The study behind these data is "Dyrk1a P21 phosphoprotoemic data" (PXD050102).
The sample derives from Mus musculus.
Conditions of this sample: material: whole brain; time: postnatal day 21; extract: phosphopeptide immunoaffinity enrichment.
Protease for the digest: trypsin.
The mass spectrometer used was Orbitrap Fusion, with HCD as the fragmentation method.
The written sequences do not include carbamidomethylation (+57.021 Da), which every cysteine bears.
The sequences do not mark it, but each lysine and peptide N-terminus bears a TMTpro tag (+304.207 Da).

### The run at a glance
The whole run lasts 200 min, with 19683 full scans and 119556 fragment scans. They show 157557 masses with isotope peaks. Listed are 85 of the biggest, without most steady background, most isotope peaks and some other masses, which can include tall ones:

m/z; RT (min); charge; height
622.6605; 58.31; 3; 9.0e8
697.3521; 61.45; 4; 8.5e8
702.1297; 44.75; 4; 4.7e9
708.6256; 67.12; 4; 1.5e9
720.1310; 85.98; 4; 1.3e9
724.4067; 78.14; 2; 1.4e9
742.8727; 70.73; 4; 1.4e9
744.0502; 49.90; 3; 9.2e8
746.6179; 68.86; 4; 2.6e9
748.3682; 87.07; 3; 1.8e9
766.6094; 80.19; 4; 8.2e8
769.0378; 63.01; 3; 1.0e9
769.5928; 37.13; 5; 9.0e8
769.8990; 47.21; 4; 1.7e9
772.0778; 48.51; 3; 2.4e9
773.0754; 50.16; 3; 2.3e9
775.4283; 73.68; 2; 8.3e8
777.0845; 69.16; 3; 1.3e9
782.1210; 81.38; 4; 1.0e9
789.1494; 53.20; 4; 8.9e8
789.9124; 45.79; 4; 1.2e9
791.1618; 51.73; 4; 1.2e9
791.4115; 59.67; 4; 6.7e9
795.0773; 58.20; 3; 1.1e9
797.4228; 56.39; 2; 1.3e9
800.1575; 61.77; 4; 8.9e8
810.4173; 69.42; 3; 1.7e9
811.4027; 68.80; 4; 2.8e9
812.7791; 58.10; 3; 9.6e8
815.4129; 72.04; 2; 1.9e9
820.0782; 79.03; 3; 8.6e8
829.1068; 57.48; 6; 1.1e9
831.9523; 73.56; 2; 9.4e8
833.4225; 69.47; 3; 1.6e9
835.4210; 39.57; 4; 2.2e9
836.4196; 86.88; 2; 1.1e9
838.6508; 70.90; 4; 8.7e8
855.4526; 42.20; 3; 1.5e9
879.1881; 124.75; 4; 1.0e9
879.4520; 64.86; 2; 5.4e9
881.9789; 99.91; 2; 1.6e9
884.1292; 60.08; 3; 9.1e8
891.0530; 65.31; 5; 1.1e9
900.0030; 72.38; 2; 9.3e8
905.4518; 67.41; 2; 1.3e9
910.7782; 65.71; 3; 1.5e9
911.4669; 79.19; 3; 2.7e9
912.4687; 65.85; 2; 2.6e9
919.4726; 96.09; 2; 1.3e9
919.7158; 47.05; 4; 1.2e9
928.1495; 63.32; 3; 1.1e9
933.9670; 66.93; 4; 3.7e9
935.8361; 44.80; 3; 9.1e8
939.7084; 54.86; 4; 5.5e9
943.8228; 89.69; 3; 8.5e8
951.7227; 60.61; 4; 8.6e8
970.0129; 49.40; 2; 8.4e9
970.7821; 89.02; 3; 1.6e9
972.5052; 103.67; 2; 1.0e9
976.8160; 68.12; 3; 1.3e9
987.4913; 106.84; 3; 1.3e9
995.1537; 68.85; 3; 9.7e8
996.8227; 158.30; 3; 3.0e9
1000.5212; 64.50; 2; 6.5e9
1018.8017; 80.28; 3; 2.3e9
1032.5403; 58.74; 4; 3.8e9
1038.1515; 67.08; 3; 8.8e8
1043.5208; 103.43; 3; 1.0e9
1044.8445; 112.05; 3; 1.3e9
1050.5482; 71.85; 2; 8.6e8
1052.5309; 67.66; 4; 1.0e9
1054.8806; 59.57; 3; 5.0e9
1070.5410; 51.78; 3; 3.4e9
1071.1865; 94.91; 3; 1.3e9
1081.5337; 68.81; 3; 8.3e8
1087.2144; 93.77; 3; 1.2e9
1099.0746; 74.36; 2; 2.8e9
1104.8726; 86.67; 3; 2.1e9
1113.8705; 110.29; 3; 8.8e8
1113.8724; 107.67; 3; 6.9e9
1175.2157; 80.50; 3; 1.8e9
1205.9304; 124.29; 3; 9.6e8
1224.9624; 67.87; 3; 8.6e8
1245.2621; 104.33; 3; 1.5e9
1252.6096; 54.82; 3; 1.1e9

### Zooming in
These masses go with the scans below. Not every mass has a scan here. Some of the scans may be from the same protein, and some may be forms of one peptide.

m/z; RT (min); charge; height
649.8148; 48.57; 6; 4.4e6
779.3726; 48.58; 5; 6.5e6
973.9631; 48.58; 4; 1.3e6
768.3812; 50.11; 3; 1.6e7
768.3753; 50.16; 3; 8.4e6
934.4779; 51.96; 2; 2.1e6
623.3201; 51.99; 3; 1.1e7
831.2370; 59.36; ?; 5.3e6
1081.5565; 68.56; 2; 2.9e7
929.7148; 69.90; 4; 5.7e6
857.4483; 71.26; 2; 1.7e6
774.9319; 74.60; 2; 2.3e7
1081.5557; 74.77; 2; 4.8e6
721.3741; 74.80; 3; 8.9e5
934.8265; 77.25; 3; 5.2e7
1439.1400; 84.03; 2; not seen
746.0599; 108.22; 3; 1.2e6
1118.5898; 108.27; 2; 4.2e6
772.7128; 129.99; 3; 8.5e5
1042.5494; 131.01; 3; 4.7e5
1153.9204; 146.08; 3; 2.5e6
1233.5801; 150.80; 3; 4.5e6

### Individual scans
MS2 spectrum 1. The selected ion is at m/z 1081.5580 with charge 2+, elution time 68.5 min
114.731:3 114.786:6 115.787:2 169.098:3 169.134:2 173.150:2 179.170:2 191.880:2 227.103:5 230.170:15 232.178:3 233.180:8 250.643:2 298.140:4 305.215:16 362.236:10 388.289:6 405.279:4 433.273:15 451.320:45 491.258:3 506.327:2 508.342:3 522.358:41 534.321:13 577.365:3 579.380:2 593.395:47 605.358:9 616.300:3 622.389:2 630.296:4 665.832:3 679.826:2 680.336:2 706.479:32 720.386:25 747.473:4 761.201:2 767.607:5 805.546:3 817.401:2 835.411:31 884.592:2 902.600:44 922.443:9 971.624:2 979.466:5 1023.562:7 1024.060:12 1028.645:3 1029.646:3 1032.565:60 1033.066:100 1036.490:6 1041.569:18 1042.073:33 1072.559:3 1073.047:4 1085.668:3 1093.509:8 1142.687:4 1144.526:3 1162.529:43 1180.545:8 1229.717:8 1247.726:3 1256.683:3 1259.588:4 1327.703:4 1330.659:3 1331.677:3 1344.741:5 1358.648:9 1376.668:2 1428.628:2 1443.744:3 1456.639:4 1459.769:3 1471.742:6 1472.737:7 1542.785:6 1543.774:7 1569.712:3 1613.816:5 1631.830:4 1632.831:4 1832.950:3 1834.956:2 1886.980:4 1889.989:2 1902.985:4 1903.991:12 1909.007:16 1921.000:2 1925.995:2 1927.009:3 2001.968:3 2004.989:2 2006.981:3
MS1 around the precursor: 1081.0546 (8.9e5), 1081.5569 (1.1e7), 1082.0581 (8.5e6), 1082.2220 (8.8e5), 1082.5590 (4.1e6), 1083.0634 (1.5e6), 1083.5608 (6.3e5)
Candidate: GATADDSGGGS[+79.9663]PVLAAK, probability 99%
From: Formin-2 (Fmn2, Q9JL04)
Labelled peaks: 451.320 (y1), 522.358 (y2), 593.395 (y3), 706.479 (y4), 805.546 (y5), 902.600 (y6), 1327.703 (y11), 362.236 (b1), 433.273 (b2), 534.321 (b3), 605.358 (b4), 720.386 (b5), 835.411 (b6), 922.443 (b7), 979.466 (b8), 1036.490 (b9), 1093.509 (b10), 1456.639 (b13), 1569.712 (b14), 971.624 (y7-H3PO4), 1028.645 (y8-H3PO4), 1085.668 (y9-H3PO4), 1142.687 (y10-H3PO4), 1229.717 (y11-H3PO4), 1344.741 (y12-H3PO4), 1459.769 (y13-H3PO4), 817.401 (b6-H2O), 1162.529 (b11-H3PO4), 1259.588 (b12-H3PO4), 1358.648 (b13-H3PO4), 1471.742 (b14-H3PO4), 1542.785 (b15-H3PO4), 1613.816 (b16-H3PO4), 405.279 (a2), 506.327 (a3), 577.365 (a4), 1428.628 (a13), 1032.565 (parent-H3PO4++), 1073.047 (parent-NH3++), 305.215 (tag ion), 1029.646 (y8-H3PO4 M+1), 1033.066 (parent-H3PO4++ M+1), 1472.737 (b14-H3PO4 M+1)

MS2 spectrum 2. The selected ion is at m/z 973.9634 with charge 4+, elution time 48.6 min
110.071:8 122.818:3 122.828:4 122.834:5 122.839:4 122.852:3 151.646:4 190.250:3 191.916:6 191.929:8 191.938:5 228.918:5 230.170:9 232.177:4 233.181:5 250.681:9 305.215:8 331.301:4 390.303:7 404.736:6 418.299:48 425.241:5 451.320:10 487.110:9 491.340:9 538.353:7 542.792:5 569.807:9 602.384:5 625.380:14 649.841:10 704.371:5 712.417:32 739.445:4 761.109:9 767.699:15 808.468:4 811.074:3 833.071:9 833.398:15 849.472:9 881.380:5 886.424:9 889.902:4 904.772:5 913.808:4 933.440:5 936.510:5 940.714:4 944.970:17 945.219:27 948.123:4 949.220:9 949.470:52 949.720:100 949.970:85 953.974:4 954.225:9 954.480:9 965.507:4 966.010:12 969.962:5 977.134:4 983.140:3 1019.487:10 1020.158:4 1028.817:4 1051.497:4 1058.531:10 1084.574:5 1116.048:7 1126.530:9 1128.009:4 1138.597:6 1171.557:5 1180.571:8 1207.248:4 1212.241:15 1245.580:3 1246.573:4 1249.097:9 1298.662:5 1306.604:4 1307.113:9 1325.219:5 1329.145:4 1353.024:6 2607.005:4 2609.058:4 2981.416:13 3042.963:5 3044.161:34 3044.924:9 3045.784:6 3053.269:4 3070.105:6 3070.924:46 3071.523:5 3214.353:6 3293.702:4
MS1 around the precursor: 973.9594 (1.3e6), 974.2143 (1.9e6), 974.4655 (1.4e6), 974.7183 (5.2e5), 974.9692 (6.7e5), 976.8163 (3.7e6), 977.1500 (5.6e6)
Candidate: LPSHS[+79.9663]FEVDHEDADKDEDTTSHSSSK, probability 99%
From: Dedicator of cytokinesis protein 10 (Dock10, Q8BZN6)
Labelled peaks: 451.320 (y1), 538.353 (y2), 625.380 (y3), 712.417 (y4), 849.472 (y5), 425.241 (y5++), 936.510 (y6), 1138.597 (y8), 569.807 (y8++), 965.507 (y12++), 1058.531 (y14++), 1116.048 (y15++), 1180.571 (y16++), 1249.097 (y17++), 833.071 (y17+++), 1306.604 (y18++), 418.299 (b1), 602.384 (b3), 739.445 (b4), 1171.557 (y16-H2O++), 808.468 (b5-H3PO4), 404.736 (b5-H3PO4++), 1084.574 (b7-H3PO4), 542.792 (b7-H3PO4++), 1298.662 (b9-H3PO4), 649.841 (b9-H3PO4++), 933.440 (b14-H3PO4++), 1329.145 (b18-H3PO4++), 390.303 (a1), 949.470 (parent-H3PO4++++), 110.071 (imm H), 305.215 (tag ion), 833.398 (y17+++ M+1), 949.720 (parent-H3PO4++++ M+1), 949.970 (parent-H3PO4++++ M+2), 1307.113 (y18++ M+1)

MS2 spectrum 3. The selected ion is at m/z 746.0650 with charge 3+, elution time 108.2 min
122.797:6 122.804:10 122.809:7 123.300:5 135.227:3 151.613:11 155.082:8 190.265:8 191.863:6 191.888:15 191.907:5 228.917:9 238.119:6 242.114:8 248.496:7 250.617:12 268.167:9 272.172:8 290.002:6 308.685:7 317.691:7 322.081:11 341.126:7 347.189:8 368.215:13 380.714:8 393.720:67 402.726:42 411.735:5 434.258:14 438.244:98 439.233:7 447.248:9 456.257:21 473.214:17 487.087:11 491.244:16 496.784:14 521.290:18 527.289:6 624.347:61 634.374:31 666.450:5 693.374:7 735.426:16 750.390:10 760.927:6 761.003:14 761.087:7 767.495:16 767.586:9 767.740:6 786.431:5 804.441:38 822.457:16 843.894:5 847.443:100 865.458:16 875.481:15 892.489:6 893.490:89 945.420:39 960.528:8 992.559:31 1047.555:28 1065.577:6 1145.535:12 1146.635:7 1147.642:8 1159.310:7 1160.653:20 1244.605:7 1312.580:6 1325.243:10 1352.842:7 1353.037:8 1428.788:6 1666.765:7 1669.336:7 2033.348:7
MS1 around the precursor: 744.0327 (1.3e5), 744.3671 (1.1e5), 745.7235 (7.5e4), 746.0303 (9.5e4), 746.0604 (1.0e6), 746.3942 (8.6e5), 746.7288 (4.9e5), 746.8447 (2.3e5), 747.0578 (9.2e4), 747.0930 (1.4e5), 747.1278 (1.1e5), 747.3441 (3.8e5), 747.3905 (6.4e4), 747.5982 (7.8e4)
Candidate: ESITSAVVSLPGS[+79.9663]PAPSPR, probability 90%
From: Formin-2 (Fmn2, Q9JL04)
Labelled peaks: 272.172 (y2), 456.257 (y4), 527.289 (y5), 624.347 (y6), 945.420 (y9), 473.214 (y9++), 1145.535 (y11), 1244.605 (y12), 434.258 (b1), 521.290 (b2), 634.374 (b3), 735.426 (b4), 822.457 (b5), 893.490 (b6), 992.559 (b7), 438.244 (y4-H2O), 439.233 (y4-NH3), 693.374 (y7-H3PO4), 347.189 (y7-H3PO4++), 750.390 (y8-H3PO4), 847.443 (y9-H3PO4), 960.528 (y10-H3PO4), 1047.555 (y11-H3PO4), 1146.635 (y12-H3PO4), 804.441 (b5-H2O), 875.481 (b6-H2O), 1160.653 (b9-H2O), 155.082 (PG internal), 268.167 (LPG internal), 322.081 (PGS[+79.9663] internal), 1147.642 (y12-H3PO4 M+1)

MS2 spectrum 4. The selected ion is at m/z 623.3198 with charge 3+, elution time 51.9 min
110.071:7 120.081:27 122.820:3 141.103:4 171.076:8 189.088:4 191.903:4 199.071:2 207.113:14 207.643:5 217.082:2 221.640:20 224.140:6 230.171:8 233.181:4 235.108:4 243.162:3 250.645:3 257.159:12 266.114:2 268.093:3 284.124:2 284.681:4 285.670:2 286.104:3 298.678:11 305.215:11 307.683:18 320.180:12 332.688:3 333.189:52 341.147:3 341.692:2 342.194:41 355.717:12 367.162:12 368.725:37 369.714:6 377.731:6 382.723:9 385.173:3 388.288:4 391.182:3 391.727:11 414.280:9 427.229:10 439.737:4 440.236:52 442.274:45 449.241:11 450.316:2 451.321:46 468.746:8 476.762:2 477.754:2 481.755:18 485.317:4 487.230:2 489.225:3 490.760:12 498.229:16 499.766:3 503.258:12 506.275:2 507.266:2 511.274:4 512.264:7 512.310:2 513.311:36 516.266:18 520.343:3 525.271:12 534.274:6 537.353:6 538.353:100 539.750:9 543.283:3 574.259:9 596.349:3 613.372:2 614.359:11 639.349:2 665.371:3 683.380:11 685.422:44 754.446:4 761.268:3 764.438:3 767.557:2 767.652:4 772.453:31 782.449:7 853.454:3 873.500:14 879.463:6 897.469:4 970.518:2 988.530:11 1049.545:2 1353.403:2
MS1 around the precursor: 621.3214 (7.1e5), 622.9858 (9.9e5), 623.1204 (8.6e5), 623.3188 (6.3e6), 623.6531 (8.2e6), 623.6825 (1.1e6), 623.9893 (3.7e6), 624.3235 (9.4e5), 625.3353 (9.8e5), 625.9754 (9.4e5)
Candidate: HATS[+79.9663]VDTSFSK, probability 98%
From: Dedicator of cytokinesis protein 10 (Dock10, Q8BZN6)
Labelled peaks: 451.321 (y1), 538.353 (y2), 685.422 (y3), 772.453 (y4), 873.500 (y5), 988.530 (y6), 442.274 (b1), 221.640 (b1++), 513.311 (b2), 257.159 (b2++), 614.359 (b3), 307.683 (b3++), 391.182 (b4++), 498.229 (b6++), 520.343 (y2-H2O), 754.446 (y4-H2O), 970.518 (y6-H2O), 596.349 (b3-H2O), 298.678 (b3-H2O++), 683.380 (b4-H3PO4), 342.194 (b4-H3PO4++), 782.449 (b5-H3PO4), 391.727 (b5-H3PO4++), 897.469 (b6-H3PO4), 449.241 (b6-H3PO4++), 489.225 (b6-H2O++), 499.766 (b7-H3PO4++), 539.750 (b7-H2O++), 543.283 (b8-H3PO4++), 414.280 (a1), 485.317 (a2), 171.076 (TS-H2O internal), 189.088 (TS internal), 199.071 (DT-H2O internal), 207.113 (SF-CO internal), 217.082 (DT internal), 235.108 (SF internal), 110.071 (imm H), 120.081 (imm F), 305.215 (tag ion)

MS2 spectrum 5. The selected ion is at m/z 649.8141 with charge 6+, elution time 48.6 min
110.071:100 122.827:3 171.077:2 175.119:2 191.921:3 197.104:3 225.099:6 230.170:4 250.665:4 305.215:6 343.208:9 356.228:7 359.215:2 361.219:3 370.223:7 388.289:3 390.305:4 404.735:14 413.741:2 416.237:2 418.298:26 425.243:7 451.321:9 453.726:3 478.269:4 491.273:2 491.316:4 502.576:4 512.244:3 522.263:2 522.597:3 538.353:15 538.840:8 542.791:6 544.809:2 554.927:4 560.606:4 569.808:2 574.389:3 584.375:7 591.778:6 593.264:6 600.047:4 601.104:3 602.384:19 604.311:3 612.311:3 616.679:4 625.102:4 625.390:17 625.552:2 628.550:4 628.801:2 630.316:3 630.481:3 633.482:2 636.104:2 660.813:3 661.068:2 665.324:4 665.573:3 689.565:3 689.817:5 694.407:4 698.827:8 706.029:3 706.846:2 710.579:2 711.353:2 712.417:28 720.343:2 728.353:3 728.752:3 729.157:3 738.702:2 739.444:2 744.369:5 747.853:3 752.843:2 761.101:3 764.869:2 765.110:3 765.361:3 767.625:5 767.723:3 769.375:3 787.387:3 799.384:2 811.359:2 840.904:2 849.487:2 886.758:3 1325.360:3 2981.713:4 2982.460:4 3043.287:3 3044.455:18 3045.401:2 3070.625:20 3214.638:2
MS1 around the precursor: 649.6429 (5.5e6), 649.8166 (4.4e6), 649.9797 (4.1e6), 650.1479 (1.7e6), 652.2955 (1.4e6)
Candidate: LPSHS[+79.9663]FEVDHEDADKDEDTTSHSSSK isolated at M+1, probability 98%
From: Dedicator of cytokinesis protein 10 (Dock10, Q8BZN6)
Labelled peaks: 451.321 (y1), 538.353 (y2), 625.390 (y3), 712.417 (y4), 849.487 (y5), 425.243 (y5++), 569.808 (y8++), 706.029 (y14+++), 744.369 (y15+++), 787.387 (y16+++), 418.298 (b1), 602.384 (b3), 739.444 (b4), 370.223 (b4++), 453.726 (b5++), 591.778 (b7++), 698.827 (b9++), 554.927 (b11+++), 593.264 (b12+++), 799.384 (b15+++), 694.407 (y4-H2O), 416.237 (y5-H2O++), 584.375 (b3-H2O), 361.219 (b4-H2O++), 404.735 (b5-H3PO4++), 478.269 (b6-H3PO4++), 542.791 (b7-H3PO4++), 689.817 (b9-H2O++), 390.305 (a1), 574.389 (a3), 197.104 (SH-CO internal), 225.099 (SH internal), 110.071 (imm H), 305.215 (tag ion)

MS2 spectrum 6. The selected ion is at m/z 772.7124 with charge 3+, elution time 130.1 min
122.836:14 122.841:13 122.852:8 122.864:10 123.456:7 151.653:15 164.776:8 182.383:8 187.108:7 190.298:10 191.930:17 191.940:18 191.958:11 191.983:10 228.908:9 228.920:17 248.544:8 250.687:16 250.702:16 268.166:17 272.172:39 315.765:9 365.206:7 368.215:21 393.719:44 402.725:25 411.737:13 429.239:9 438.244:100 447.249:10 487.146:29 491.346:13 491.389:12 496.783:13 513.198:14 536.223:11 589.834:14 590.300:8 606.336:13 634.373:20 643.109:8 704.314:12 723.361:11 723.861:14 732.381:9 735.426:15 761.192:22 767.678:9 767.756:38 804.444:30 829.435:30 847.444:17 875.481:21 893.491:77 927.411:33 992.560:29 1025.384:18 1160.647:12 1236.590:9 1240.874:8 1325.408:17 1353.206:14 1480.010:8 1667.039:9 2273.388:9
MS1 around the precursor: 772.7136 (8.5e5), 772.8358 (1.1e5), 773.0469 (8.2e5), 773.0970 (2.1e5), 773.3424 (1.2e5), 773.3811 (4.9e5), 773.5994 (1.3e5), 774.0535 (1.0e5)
Relative to scan 3, this peptide measures about 79.94 Da heavier. Shared peaks include scan 3's b3, b4, b6, b7 and y2. Moved by the same mass: that scan's y9 to 1025.384.
Candidate: ESITSAVVSLPGS[+79.9663]PAPS[+79.9663]PR, probability 90%
From: Formin-2 (Fmn2, Q9JL04)
Labelled peaks: 272.172 (y2), 536.223 (y4), 704.314 (y6), 1025.384 (y9), 513.198 (y9++), 634.373 (b3), 735.426 (b4), 893.491 (b6), 992.560 (b7), 438.244 (y4-H3PO4), 606.336 (y6-H3PO4), 927.411 (y9-H3PO4), 804.444 (b5-H2O), 875.481 (b6-H2O), 1160.647 (b9-H2O), 268.166 (LPG internal)

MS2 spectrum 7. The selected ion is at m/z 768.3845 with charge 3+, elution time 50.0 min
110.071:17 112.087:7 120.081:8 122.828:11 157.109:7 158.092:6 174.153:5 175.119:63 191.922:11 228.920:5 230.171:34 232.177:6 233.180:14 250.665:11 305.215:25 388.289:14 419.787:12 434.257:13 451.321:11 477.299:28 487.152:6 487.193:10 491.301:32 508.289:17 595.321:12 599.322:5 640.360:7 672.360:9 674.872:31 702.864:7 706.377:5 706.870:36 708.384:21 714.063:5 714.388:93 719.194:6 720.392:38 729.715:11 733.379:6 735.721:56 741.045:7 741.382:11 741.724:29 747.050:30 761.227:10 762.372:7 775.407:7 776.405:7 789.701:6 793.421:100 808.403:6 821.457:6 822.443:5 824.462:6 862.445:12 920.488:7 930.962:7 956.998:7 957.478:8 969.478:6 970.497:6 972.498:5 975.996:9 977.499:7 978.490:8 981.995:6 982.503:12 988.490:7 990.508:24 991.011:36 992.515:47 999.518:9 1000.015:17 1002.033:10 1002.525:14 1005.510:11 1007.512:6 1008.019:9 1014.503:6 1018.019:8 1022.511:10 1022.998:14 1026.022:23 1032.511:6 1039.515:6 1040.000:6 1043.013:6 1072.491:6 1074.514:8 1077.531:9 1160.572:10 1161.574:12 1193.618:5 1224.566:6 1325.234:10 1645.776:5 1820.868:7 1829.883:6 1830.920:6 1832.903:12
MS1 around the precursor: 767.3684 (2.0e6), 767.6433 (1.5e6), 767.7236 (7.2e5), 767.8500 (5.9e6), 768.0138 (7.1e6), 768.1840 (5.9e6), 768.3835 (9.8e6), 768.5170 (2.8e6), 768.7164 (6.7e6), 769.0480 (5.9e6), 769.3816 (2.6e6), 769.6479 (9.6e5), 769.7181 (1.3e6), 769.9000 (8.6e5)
Candidate: EKDM[+15.9949]SQS[+79.9663]PTSSFVR, probability 98%
From: Dedicator of cytokinesis protein 10 (Dock10, Q8BZN6)
Labelled peaks: 175.119 (y1), 508.289 (y4), 595.321 (y5), 793.421 (y7), 434.257 (b1), 491.301 (b3++), 672.360 (b6++), 157.109 (y1-H2O), 158.092 (y1-NH3), 775.407 (y7-H2O), 862.445 (y8-H3PO4), 990.508 (y9-H3PO4), 1077.531 (y10-H3PO4), 1224.566 (y11-H3PO4), 599.322 (b5-H2O++), 706.870 (b7-H3PO4++), 735.721 (parent-H3PO4+++), 747.050 (parent-CH4SO+++), 762.372 (parent-H2O+++), 112.087 (imm R-NH3), 120.081 (imm F), 305.215 (tag ion)

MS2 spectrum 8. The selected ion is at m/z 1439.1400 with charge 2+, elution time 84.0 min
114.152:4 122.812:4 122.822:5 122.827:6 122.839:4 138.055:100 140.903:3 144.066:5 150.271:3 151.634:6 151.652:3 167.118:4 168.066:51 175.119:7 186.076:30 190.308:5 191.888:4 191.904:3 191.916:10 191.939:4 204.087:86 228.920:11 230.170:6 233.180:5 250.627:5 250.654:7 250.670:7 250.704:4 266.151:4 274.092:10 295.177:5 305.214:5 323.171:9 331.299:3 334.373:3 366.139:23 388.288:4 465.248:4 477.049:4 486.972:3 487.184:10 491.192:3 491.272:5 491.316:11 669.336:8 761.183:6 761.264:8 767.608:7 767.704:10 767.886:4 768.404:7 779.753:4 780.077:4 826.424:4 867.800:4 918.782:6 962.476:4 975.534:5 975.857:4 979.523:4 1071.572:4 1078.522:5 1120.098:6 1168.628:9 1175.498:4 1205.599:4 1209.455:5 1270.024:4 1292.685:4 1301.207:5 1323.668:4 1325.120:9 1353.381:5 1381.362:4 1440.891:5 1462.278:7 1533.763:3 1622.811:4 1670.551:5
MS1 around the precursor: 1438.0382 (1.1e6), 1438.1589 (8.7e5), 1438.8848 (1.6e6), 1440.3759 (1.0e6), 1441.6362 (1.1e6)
Candidate: unassigned

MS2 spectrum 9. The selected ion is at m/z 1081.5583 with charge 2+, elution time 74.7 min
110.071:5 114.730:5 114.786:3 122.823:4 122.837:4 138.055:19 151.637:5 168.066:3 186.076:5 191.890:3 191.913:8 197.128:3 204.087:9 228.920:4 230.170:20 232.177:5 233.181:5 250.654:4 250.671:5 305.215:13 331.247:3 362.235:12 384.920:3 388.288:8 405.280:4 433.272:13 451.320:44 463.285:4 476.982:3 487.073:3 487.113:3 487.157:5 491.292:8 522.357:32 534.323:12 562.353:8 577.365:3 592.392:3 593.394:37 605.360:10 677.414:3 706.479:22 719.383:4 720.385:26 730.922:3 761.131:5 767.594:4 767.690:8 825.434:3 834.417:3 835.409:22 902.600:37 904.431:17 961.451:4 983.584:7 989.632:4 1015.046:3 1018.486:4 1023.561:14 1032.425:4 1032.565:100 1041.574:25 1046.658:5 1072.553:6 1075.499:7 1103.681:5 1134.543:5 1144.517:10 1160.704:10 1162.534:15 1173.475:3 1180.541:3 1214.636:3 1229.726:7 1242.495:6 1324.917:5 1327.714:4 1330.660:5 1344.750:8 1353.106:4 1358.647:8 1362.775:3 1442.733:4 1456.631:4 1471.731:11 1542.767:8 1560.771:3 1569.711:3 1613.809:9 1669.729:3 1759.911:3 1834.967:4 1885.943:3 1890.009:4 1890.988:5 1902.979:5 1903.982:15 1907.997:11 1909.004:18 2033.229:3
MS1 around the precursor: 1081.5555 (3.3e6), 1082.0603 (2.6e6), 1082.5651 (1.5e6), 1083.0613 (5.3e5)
The same precursor as scan 1, but 6 min later. A modification may sit on another residue here, which would move the fragments between the two sites. Recurring here: scan 1's b6, b13, b14, y1, y2, y3, y4 and y6.
Candidate: GATADDS[+79.9663]GGGSPVLAAK, probability 99%
From: Formin-2 (Fmn2, Q9JL04)
Labelled peaks: 451.320 (y1), 522.357 (y2), 593.394 (y3), 706.479 (y4), 902.600 (y6), 989.632 (y7), 1046.658 (y8), 1103.681 (y9), 1160.704 (y10), 1442.733 (y12), 362.235 (b1), 433.272 (b2), 534.323 (b3), 605.360 (b4), 720.385 (b5), 835.409 (b6), 1173.475 (b10), 1456.631 (b13), 1569.711 (b14), 1229.726 (y11-H3PO4), 1344.750 (y12-H3PO4), 904.431 (b7-H3PO4), 961.451 (b8-H3PO4), 1018.486 (b9-H3PO4), 1075.499 (b10-H3PO4), 1162.534 (b11-H3PO4), 1242.495 (b11-H2O), 1358.647 (b13-H3PO4), 1471.731 (b14-H3PO4), 1542.767 (b15-H3PO4), 1613.809 (b16-H3PO4), 405.280 (a2), 577.365 (a4), 1032.565 (parent-H3PO4++), 1072.553 (parent-H2O++), 197.128 (PV internal), 305.215 (tag ion)

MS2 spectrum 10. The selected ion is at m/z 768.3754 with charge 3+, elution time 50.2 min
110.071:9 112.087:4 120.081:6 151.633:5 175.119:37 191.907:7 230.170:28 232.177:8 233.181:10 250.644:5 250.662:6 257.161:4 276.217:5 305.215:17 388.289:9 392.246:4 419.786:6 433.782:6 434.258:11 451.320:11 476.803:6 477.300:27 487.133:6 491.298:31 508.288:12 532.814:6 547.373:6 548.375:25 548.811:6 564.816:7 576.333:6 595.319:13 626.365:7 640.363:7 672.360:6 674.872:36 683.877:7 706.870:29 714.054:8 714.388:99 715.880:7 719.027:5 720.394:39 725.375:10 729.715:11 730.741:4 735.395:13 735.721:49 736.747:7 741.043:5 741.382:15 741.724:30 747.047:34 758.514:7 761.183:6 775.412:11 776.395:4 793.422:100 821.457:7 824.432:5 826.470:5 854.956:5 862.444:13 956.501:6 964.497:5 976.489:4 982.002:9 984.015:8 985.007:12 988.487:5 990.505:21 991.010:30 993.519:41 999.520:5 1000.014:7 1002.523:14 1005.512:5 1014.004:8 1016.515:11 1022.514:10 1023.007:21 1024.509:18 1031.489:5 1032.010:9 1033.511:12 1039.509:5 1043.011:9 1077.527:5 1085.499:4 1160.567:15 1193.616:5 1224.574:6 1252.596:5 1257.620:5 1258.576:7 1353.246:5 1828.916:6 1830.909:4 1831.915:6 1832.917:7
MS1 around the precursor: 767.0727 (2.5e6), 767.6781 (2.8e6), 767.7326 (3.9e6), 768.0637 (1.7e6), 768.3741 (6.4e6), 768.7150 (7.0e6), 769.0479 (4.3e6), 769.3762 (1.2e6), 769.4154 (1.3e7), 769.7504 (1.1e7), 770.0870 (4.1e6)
Same precursor as scan 7 and at about the same time. Shared peaks include scan 7's b1, b3++, b6++, y1, y4, y5 and y7.
Candidate: EKDM[+15.9949]SQS[+79.9663]PTSSFVR, probability 99%
From: Dedicator of cytokinesis protein 10 (Dock10, Q8BZN6)
Labelled peaks: 175.119 (y1), 508.288 (y4), 595.319 (y5), 793.422 (y7), 434.258 (b1), 433.782 (b2++), 491.298 (b3++), 564.816 (b4++), 672.360 (b6++), 257.161 (y2-NH3), 775.412 (y7-H2O), 776.395 (y7-NH3), 862.444 (y8-H3PO4), 990.505 (y9-H3PO4), 1077.527 (y10-H3PO4), 1224.574 (y11-H3PO4), 706.870 (b7-H3PO4++), 735.721 (parent-H3PO4+++), 747.047 (parent-CH4SO+++), 112.087 (imm R-NH3), 120.081 (imm F), 305.215 (tag ion)

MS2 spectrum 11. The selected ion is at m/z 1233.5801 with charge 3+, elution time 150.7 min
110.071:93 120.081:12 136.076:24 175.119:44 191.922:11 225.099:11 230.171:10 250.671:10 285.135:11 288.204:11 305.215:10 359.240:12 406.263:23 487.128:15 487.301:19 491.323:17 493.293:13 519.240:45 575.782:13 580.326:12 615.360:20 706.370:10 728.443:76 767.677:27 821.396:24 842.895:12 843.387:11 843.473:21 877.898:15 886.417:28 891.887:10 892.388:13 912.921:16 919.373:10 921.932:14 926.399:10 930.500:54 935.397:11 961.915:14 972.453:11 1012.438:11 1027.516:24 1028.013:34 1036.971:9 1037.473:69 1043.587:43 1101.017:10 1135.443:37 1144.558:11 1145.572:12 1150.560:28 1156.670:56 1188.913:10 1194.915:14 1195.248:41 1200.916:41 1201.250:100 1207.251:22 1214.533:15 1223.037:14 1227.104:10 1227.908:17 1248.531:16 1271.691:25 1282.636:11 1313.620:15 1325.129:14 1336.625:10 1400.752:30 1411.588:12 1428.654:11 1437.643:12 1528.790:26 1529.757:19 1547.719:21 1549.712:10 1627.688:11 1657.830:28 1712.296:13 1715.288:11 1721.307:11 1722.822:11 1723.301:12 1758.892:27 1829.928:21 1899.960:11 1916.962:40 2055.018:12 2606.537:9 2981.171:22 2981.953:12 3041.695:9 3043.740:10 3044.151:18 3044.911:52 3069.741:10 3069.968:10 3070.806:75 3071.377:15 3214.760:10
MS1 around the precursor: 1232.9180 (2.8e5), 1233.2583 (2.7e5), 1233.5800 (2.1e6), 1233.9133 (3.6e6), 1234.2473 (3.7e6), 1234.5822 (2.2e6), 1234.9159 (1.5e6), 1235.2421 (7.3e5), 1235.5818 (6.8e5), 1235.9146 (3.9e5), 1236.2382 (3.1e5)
Candidate: TSSGS[+79.9663]DTDIYSFHSATEQEDLLSDIQQAIR, probability 90%; alternatively TSS[+79.9663]GSDTDIYSFHSATEQEDLLSDIQQAIR, probability 10%
The peaks do not settle the modification site.
From: Formin-2 (Fmn2, Q9JL04)
Labelled peaks (best match): 175.119 (y1), 288.204 (y2), 359.240 (y3), 487.301 (y4), 615.360 (y5), 728.443 (y6), 843.473 (y7), 930.500 (y8), 1043.587 (y9), 1156.670 (y10), 1271.691 (y11), 1400.752 (y12), 1528.790 (y13), 1657.830 (y14), 1758.892 (y15), 1829.928 (y16), 1916.962 (y17), 1027.516 (y18++), 1144.558 (y20++), 1282.636 (y22++), 406.263 (b1), 493.293 (b2), 580.326 (b3), 919.373 (b6), 1135.443 (b8), 1248.531 (b9), 1411.588 (b10), 891.887 (b13++), 935.397 (b14++), 706.370 (b5-H3PO4), 821.396 (b6-H3PO4), 1037.473 (b8-H3PO4), 1150.560 (b9-H3PO4), 1313.620 (b10-H3PO4), 1547.719 (b12-H3PO4), 1627.688 (b12-H2O), 842.895 (b13-H3PO4++), 886.417 (b14-H3PO4++), 926.399 (b14-H2O++), 921.932 (b15-H3PO4++), 961.915 (b15-H2O++), 972.453 (b16-H3PO4++), 1012.438 (b16-H2O++), 1036.971 (b17-H3PO4++), 1101.017 (b18-H3PO4++), 1223.037 (b20-H3PO4++), 1200.916 (parent-H3PO4+++), 1227.908 (parent-NH3+++), 225.099 (HS internal), 285.135 (FH internal), 110.071 (imm H), 120.081 (imm F), 136.076 (imm Y), 305.215 (tag ion), 892.388 (b13++ M+1), 1028.013 (y18++ M+1), 1201.250 (parent-H3PO4+++ M+1)

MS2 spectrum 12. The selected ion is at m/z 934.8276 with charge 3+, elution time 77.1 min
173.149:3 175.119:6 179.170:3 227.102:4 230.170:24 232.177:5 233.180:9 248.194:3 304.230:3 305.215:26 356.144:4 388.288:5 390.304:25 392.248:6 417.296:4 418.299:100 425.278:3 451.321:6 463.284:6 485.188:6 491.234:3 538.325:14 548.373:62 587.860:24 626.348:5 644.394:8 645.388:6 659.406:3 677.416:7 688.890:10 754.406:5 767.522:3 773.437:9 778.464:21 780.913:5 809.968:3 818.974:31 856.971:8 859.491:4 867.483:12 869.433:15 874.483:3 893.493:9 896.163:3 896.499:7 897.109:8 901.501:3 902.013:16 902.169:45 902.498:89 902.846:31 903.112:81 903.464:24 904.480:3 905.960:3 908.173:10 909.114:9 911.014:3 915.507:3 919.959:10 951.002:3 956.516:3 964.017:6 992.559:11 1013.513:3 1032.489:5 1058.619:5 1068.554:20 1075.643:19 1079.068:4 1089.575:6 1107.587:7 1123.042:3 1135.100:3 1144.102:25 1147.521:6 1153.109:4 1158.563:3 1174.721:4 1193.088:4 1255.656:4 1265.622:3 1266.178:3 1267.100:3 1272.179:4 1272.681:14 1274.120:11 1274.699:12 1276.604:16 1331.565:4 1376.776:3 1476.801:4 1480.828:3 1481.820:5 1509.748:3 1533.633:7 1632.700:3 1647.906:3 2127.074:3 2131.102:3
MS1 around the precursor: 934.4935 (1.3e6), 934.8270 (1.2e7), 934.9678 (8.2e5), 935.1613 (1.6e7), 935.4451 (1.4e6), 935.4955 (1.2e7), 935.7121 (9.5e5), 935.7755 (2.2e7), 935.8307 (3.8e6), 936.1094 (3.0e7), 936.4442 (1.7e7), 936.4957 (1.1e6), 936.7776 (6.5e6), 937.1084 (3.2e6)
Candidate: LPEEEPS[+79.9663]PKDVDTEPK, probability 99%
From: Formin-2 (Fmn2, Q9JL04)
Labelled peaks: 451.321 (y1), 548.373 (y2), 677.416 (y3), 778.464 (y4), 893.493 (y5), 992.559 (y6), 1107.587 (y7), 818.974 (y9++), 951.002 (y11++), 1193.088 (y15++), 418.299 (b1), 644.394 (b3), 773.437 (b4), 905.960 (b10++), 659.406 (y3-H2O), 1089.575 (y7-H2O), 809.968 (y9-H2O++), 902.013 (y11-H3PO4++), 1144.102 (y15-H3PO4++), 1068.554 (b7-H3PO4), 856.971 (b10-H3PO4++), 964.017 (b12-H3PO4++), 1079.068 (b14-H3PO4++), 390.304 (a1), 902.169 (parent-H3PO4+++), 356.144 (PEE internal), 485.188 (PEEE internal), 645.388 (PKD internal), 859.491 (PKDVD internal), 305.215 (tag ion), 902.498 (parent-H3PO4+++ M+1)

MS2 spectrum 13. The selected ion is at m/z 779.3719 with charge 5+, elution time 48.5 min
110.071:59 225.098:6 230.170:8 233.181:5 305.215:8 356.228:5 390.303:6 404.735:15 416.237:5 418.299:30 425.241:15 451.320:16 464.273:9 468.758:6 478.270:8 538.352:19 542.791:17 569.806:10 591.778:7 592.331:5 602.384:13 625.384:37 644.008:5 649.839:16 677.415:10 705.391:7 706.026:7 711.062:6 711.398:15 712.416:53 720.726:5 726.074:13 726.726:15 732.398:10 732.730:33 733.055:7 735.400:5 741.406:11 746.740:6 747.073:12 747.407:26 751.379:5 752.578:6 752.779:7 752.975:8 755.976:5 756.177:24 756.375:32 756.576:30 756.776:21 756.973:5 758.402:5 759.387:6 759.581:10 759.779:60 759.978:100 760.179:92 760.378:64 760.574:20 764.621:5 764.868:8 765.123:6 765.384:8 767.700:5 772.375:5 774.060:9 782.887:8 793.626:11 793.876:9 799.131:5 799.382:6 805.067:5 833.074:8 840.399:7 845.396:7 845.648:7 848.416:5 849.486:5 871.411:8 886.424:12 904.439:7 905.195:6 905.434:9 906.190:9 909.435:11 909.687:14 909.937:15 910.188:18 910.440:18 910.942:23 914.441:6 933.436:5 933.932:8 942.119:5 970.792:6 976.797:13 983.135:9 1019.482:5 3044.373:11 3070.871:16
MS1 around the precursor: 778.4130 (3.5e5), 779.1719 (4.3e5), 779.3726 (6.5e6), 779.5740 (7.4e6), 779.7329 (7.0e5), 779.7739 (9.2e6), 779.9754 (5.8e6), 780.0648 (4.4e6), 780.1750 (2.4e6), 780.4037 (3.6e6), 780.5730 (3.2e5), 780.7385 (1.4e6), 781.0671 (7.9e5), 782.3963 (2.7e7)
The same neutral mass as scan 2, in a different charge state and at about the same time. The peaks in common include that scan's b3, y1, y2, y3, y4, y5++, y8++ and y17+++.
Candidate: LPSHS[+79.9663]FEVDHEDADKDEDTTSHSSSK, probability 95%
From: Dedicator of cytokinesis protein 10 (Dock10, Q8BZN6)
Labelled peaks: 451.320 (y1), 538.352 (y2), 625.384 (y3), 712.416 (y4), 425.241 (y5++), 468.758 (y6++), 569.806 (y8++), 644.008 (y12+++), 706.026 (y14+++), 833.074 (y17+++), 871.411 (y18+++), 904.439 (y19+++), 418.299 (b1), 602.384 (b3), 591.778 (b7++), 799.382 (b15+++), 3044.373 (b21), 416.237 (y5-H2O++), 404.735 (b5-H3PO4++), 478.270 (b6-H3PO4++), 542.791 (b7-H3PO4++), 592.331 (b8-H3PO4++), 649.839 (b9-H3PO4++), 782.887 (b11-H3PO4++), 840.399 (b12-H3PO4++), 933.436 (b14-H3PO4++), 390.303 (a1), 759.779 (parent-H3PO4^5), 110.071 (imm H), 305.215 (tag ion), 759.978 (parent-H3PO4^5 M+1), 760.179 (parent-H3PO4^5 M+2), 760.378 (parent-H3PO4^5 M+3), 933.932 (b14-H3PO4++ M+1)

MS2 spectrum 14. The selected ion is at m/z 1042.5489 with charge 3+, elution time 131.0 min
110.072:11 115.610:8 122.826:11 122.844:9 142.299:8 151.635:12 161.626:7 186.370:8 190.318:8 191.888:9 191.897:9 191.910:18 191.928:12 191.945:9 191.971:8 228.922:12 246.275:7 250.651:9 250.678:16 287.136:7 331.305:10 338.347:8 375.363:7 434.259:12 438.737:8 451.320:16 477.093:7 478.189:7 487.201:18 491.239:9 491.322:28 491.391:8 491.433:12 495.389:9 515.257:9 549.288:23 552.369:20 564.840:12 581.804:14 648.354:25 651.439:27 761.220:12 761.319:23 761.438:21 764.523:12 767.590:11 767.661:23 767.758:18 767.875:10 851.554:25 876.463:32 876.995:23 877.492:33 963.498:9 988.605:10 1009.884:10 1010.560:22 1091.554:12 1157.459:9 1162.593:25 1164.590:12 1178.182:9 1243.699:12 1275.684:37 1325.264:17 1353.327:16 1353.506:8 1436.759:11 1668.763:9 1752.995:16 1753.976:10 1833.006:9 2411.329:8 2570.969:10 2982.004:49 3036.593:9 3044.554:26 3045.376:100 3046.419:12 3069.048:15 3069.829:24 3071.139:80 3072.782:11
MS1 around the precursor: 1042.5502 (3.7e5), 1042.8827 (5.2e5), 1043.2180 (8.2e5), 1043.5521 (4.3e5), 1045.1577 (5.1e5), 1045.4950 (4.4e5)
Candidate: EDVLDSQALPIGELDS[+79.9663]AHSIVTK, probability 99%
From: Formin-2 (Fmn2, Q9JL04)
Labelled peaks: 451.320 (y1), 552.369 (y2), 651.439 (y3), 764.523 (y4), 851.554 (y5), 988.605 (y6), 434.259 (b1), 549.288 (b2), 648.354 (b3), 761.438 (b4), 876.463 (b5), 963.498 (b6), 1091.554 (b7), 1162.593 (b8), 1275.684 (b9), 564.840 (y8-H3PO4++), 1243.699 (y9-H3PO4), 1436.759 (y10-H2O), 1752.995 (y14-H3PO4), 876.995 (y14-H3PO4++), 1009.884 (parent-H3PO4+++), 287.136 (SQA internal), 110.072 (imm H), 877.492 (y14-H3PO4++ M+1)

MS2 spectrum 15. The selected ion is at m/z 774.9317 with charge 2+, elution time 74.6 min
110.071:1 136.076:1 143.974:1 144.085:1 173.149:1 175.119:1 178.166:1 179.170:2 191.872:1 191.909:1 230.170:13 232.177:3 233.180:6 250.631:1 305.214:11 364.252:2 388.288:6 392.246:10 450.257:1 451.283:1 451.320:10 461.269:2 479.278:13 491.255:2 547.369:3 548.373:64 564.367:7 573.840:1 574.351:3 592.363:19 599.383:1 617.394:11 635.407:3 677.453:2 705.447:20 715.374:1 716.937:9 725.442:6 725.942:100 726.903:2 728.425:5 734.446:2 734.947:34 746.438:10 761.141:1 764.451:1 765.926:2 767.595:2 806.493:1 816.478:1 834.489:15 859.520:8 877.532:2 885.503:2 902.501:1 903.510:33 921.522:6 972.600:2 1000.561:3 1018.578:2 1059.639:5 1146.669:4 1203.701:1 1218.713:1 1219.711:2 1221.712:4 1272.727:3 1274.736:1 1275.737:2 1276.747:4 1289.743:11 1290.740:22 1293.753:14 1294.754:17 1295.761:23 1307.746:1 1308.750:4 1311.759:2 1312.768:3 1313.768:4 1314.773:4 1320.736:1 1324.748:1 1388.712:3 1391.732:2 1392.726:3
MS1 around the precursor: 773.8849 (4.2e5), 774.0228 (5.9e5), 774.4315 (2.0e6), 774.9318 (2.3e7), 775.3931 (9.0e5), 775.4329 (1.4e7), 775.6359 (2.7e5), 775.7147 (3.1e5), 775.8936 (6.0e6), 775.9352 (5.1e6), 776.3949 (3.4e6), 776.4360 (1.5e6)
Candidate: SSILES[+79.9663]PK, probability 99%
From: Formin-2 (Fmn2, Q9JL04)
Labelled peaks: 451.320 (y1), 548.373 (y2), 715.374 (y3), 392.246 (b1), 479.278 (b2), 592.363 (b3), 705.447 (b4), 834.489 (b5), 617.394 (y3-H3PO4), 746.438 (y4-H3PO4), 859.520 (y5-H3PO4), 972.600 (y6-H3PO4), 1059.639 (y7-H3PO4), 461.269 (b2-H2O), 574.351 (b3-H2O), 816.478 (b5-H2O), 903.510 (b6-H3PO4), 1000.561 (b7-H3PO4), 364.252 (a1), 451.283 (a2), 564.367 (a3), 677.453 (a4), 806.493 (a5), 725.942 (parent-H3PO4++), 765.926 (parent-H2O++), 305.214 (tag ion)

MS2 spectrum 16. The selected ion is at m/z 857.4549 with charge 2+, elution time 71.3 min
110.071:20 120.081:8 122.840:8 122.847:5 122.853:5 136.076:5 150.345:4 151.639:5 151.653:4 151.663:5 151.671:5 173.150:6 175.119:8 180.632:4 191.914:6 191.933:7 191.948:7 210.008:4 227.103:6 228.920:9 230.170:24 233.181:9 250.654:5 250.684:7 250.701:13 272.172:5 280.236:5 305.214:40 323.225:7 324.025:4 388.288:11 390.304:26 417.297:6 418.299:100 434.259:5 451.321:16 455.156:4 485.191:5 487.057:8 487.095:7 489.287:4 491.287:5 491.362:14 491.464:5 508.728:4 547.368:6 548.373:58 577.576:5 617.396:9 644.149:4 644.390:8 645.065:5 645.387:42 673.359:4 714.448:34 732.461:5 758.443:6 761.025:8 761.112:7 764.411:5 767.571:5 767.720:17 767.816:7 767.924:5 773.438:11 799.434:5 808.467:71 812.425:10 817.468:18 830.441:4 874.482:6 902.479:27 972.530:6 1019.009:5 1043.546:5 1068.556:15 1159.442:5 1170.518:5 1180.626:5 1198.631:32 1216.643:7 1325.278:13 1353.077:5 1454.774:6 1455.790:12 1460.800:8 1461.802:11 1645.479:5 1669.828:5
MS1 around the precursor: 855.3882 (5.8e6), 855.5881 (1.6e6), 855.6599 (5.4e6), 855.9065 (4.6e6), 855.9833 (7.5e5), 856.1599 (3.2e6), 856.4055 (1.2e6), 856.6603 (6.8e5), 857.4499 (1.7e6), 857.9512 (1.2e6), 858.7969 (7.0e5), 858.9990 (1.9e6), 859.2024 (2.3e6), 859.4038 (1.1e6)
Compared with scan 12, the neutral mass is about 1088.57 Da lighter. The peaks in common include that scan's b1, b3, b4, y1 and y2.
Candidate: LPEEEPS[+79.9663]PK, probability 99%
From: Formin-2 (Fmn2, Q9JL04)
Labelled peaks: 451.321 (y1), 548.373 (y2), 812.425 (y4), 418.299 (b1), 644.390 (b3), 773.438 (b4), 902.479 (b5), 617.396 (y3-H3PO4), 714.448 (y4-H3PO4), 972.530 (y6-H3PO4), 1198.631 (y8-H3PO4), 1068.556 (b7-H3PO4), 390.304 (a1), 874.482 (a5), 808.467 (parent-H3PO4++), 227.103 (PE internal), 485.191 (PEEE internal), 305.214 (tag ion)

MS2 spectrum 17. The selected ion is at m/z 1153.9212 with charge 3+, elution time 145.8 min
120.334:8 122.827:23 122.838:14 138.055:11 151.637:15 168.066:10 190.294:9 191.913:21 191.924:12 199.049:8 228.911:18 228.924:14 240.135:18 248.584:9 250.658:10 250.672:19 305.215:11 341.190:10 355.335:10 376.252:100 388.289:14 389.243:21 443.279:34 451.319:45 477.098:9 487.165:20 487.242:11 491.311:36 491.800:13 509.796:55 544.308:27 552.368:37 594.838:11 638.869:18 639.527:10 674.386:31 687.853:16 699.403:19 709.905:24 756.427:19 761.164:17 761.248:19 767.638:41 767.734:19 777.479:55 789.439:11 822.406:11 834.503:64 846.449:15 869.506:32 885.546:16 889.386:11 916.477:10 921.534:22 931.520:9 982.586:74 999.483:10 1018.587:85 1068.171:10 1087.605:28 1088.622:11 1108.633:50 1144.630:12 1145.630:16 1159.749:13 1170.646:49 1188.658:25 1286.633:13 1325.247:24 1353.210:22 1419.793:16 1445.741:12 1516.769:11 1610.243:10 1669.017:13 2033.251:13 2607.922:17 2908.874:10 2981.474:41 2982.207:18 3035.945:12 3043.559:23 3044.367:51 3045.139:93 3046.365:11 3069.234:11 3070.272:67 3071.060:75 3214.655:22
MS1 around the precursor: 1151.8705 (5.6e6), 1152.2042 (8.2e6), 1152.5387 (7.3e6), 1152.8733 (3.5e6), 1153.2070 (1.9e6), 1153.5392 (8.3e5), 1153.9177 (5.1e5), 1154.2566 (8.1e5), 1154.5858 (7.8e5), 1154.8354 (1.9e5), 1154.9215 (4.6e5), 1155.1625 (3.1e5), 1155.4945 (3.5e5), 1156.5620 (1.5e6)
Candidate: APPEGLLGS[+79.9663]PAAASGESALLTS[+79.9663]PSGPQTK, probability 99%
From: Formin-2 (Fmn2, Q9JL04)
Labelled peaks: 451.319 (y1), 552.368 (y2), 777.479 (y4), 389.243 (y4++), 834.503 (y5), 921.534 (y6), 1018.587 (y7), 509.796 (y7++), 1286.633 (y9), 376.252 (b1), 699.403 (b4), 756.427 (b5), 869.506 (b6), 982.586 (b7), 1445.741 (b12), 1516.769 (b13), 1087.605 (y8-H3PO4), 544.308 (y8-H3PO4++), 1188.658 (y9-H3PO4), 594.838 (y9-H3PO4++), 999.483 (y17-NH3++), 1108.633 (b9-H3PO4), 240.135 (PAA internal), 305.215 (tag ion)

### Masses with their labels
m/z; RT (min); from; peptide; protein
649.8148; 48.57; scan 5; LPSHS[+79.9663]FEVDHEDADKDEDTTSHSSSK isolated at M+1; Dock10
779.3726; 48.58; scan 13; LPSHS[+79.9663]FEVDHEDADKDEDTTSHSSSK; Dock10
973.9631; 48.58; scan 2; LPSHS[+79.9663]FEVDHEDADKDEDTTSHSSSK; Dock10
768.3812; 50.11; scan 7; EKDM[+15.9949]SQS[+79.9663]PTSSFVR; Dock10
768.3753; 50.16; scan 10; EKDM[+15.9949]SQS[+79.9663]PTSSFVR; Dock10
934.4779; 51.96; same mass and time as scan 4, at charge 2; HATS[+79.9663]VDTSFSK; Dock10
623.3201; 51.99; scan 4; HATS[+79.9663]VDTSFSK; Dock10
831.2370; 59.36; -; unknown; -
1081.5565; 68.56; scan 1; GATADDSGGGS[+79.9663]PVLAAK; Fmn2
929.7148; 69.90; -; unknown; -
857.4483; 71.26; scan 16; LPEEEPS[+79.9663]PK; Fmn2
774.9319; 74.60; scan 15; SSILES[+79.9663]PK; Fmn2
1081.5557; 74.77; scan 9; GATADDS[+79.9663]GGGSPVLAAK; Fmn2
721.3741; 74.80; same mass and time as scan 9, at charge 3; GATADDS[+79.9663]GGGSPVLAAK; Fmn2
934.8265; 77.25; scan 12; LPEEEPS[+79.9663]PKDVDTEPK; Fmn2
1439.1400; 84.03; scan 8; unknown; -
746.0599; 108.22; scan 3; ESITSAVVSLPGS[+79.9663]PAPSPR; Fmn2
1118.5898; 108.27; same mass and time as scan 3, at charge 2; ESITSAVVSLPGS[+79.9663]PAPSPR; Fmn2
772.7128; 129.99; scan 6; ESITSAVVSLPGS[+79.9663]PAPS[+79.9663]PR; Fmn2
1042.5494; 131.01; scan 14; EDVLDSQALPIGELDS[+79.9663]AHSIVTK; Fmn2
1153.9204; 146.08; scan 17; APPEGLLGS[+79.9663]PAAASGESALLTS[+79.9663]PSGPQTK; Fmn2
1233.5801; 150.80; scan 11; TSSGS[+79.9663]DTDIYSFHSATEQEDLLSDIQQAIR (site uncertain); Fmn2

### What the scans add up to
- Scans 1, 3, 6, 9, 11, 12, 14, 15, 16 and 17: 8 peptides of Formin-2 (Fmn2, Q9JL04). These scans cover residues 91-113, 171-200, 365-383, 483-499, 608-631 and 739-767 of its 1578 residues.
- Scans 2, 4, 5, 7, 10 and 13: 3 peptides of Dedicator of cytokinesis protein 10 (Dock10, Q8BZN6). These scans cover residues 147-172, 871-884 and 1254-1264 of its 2187 residues.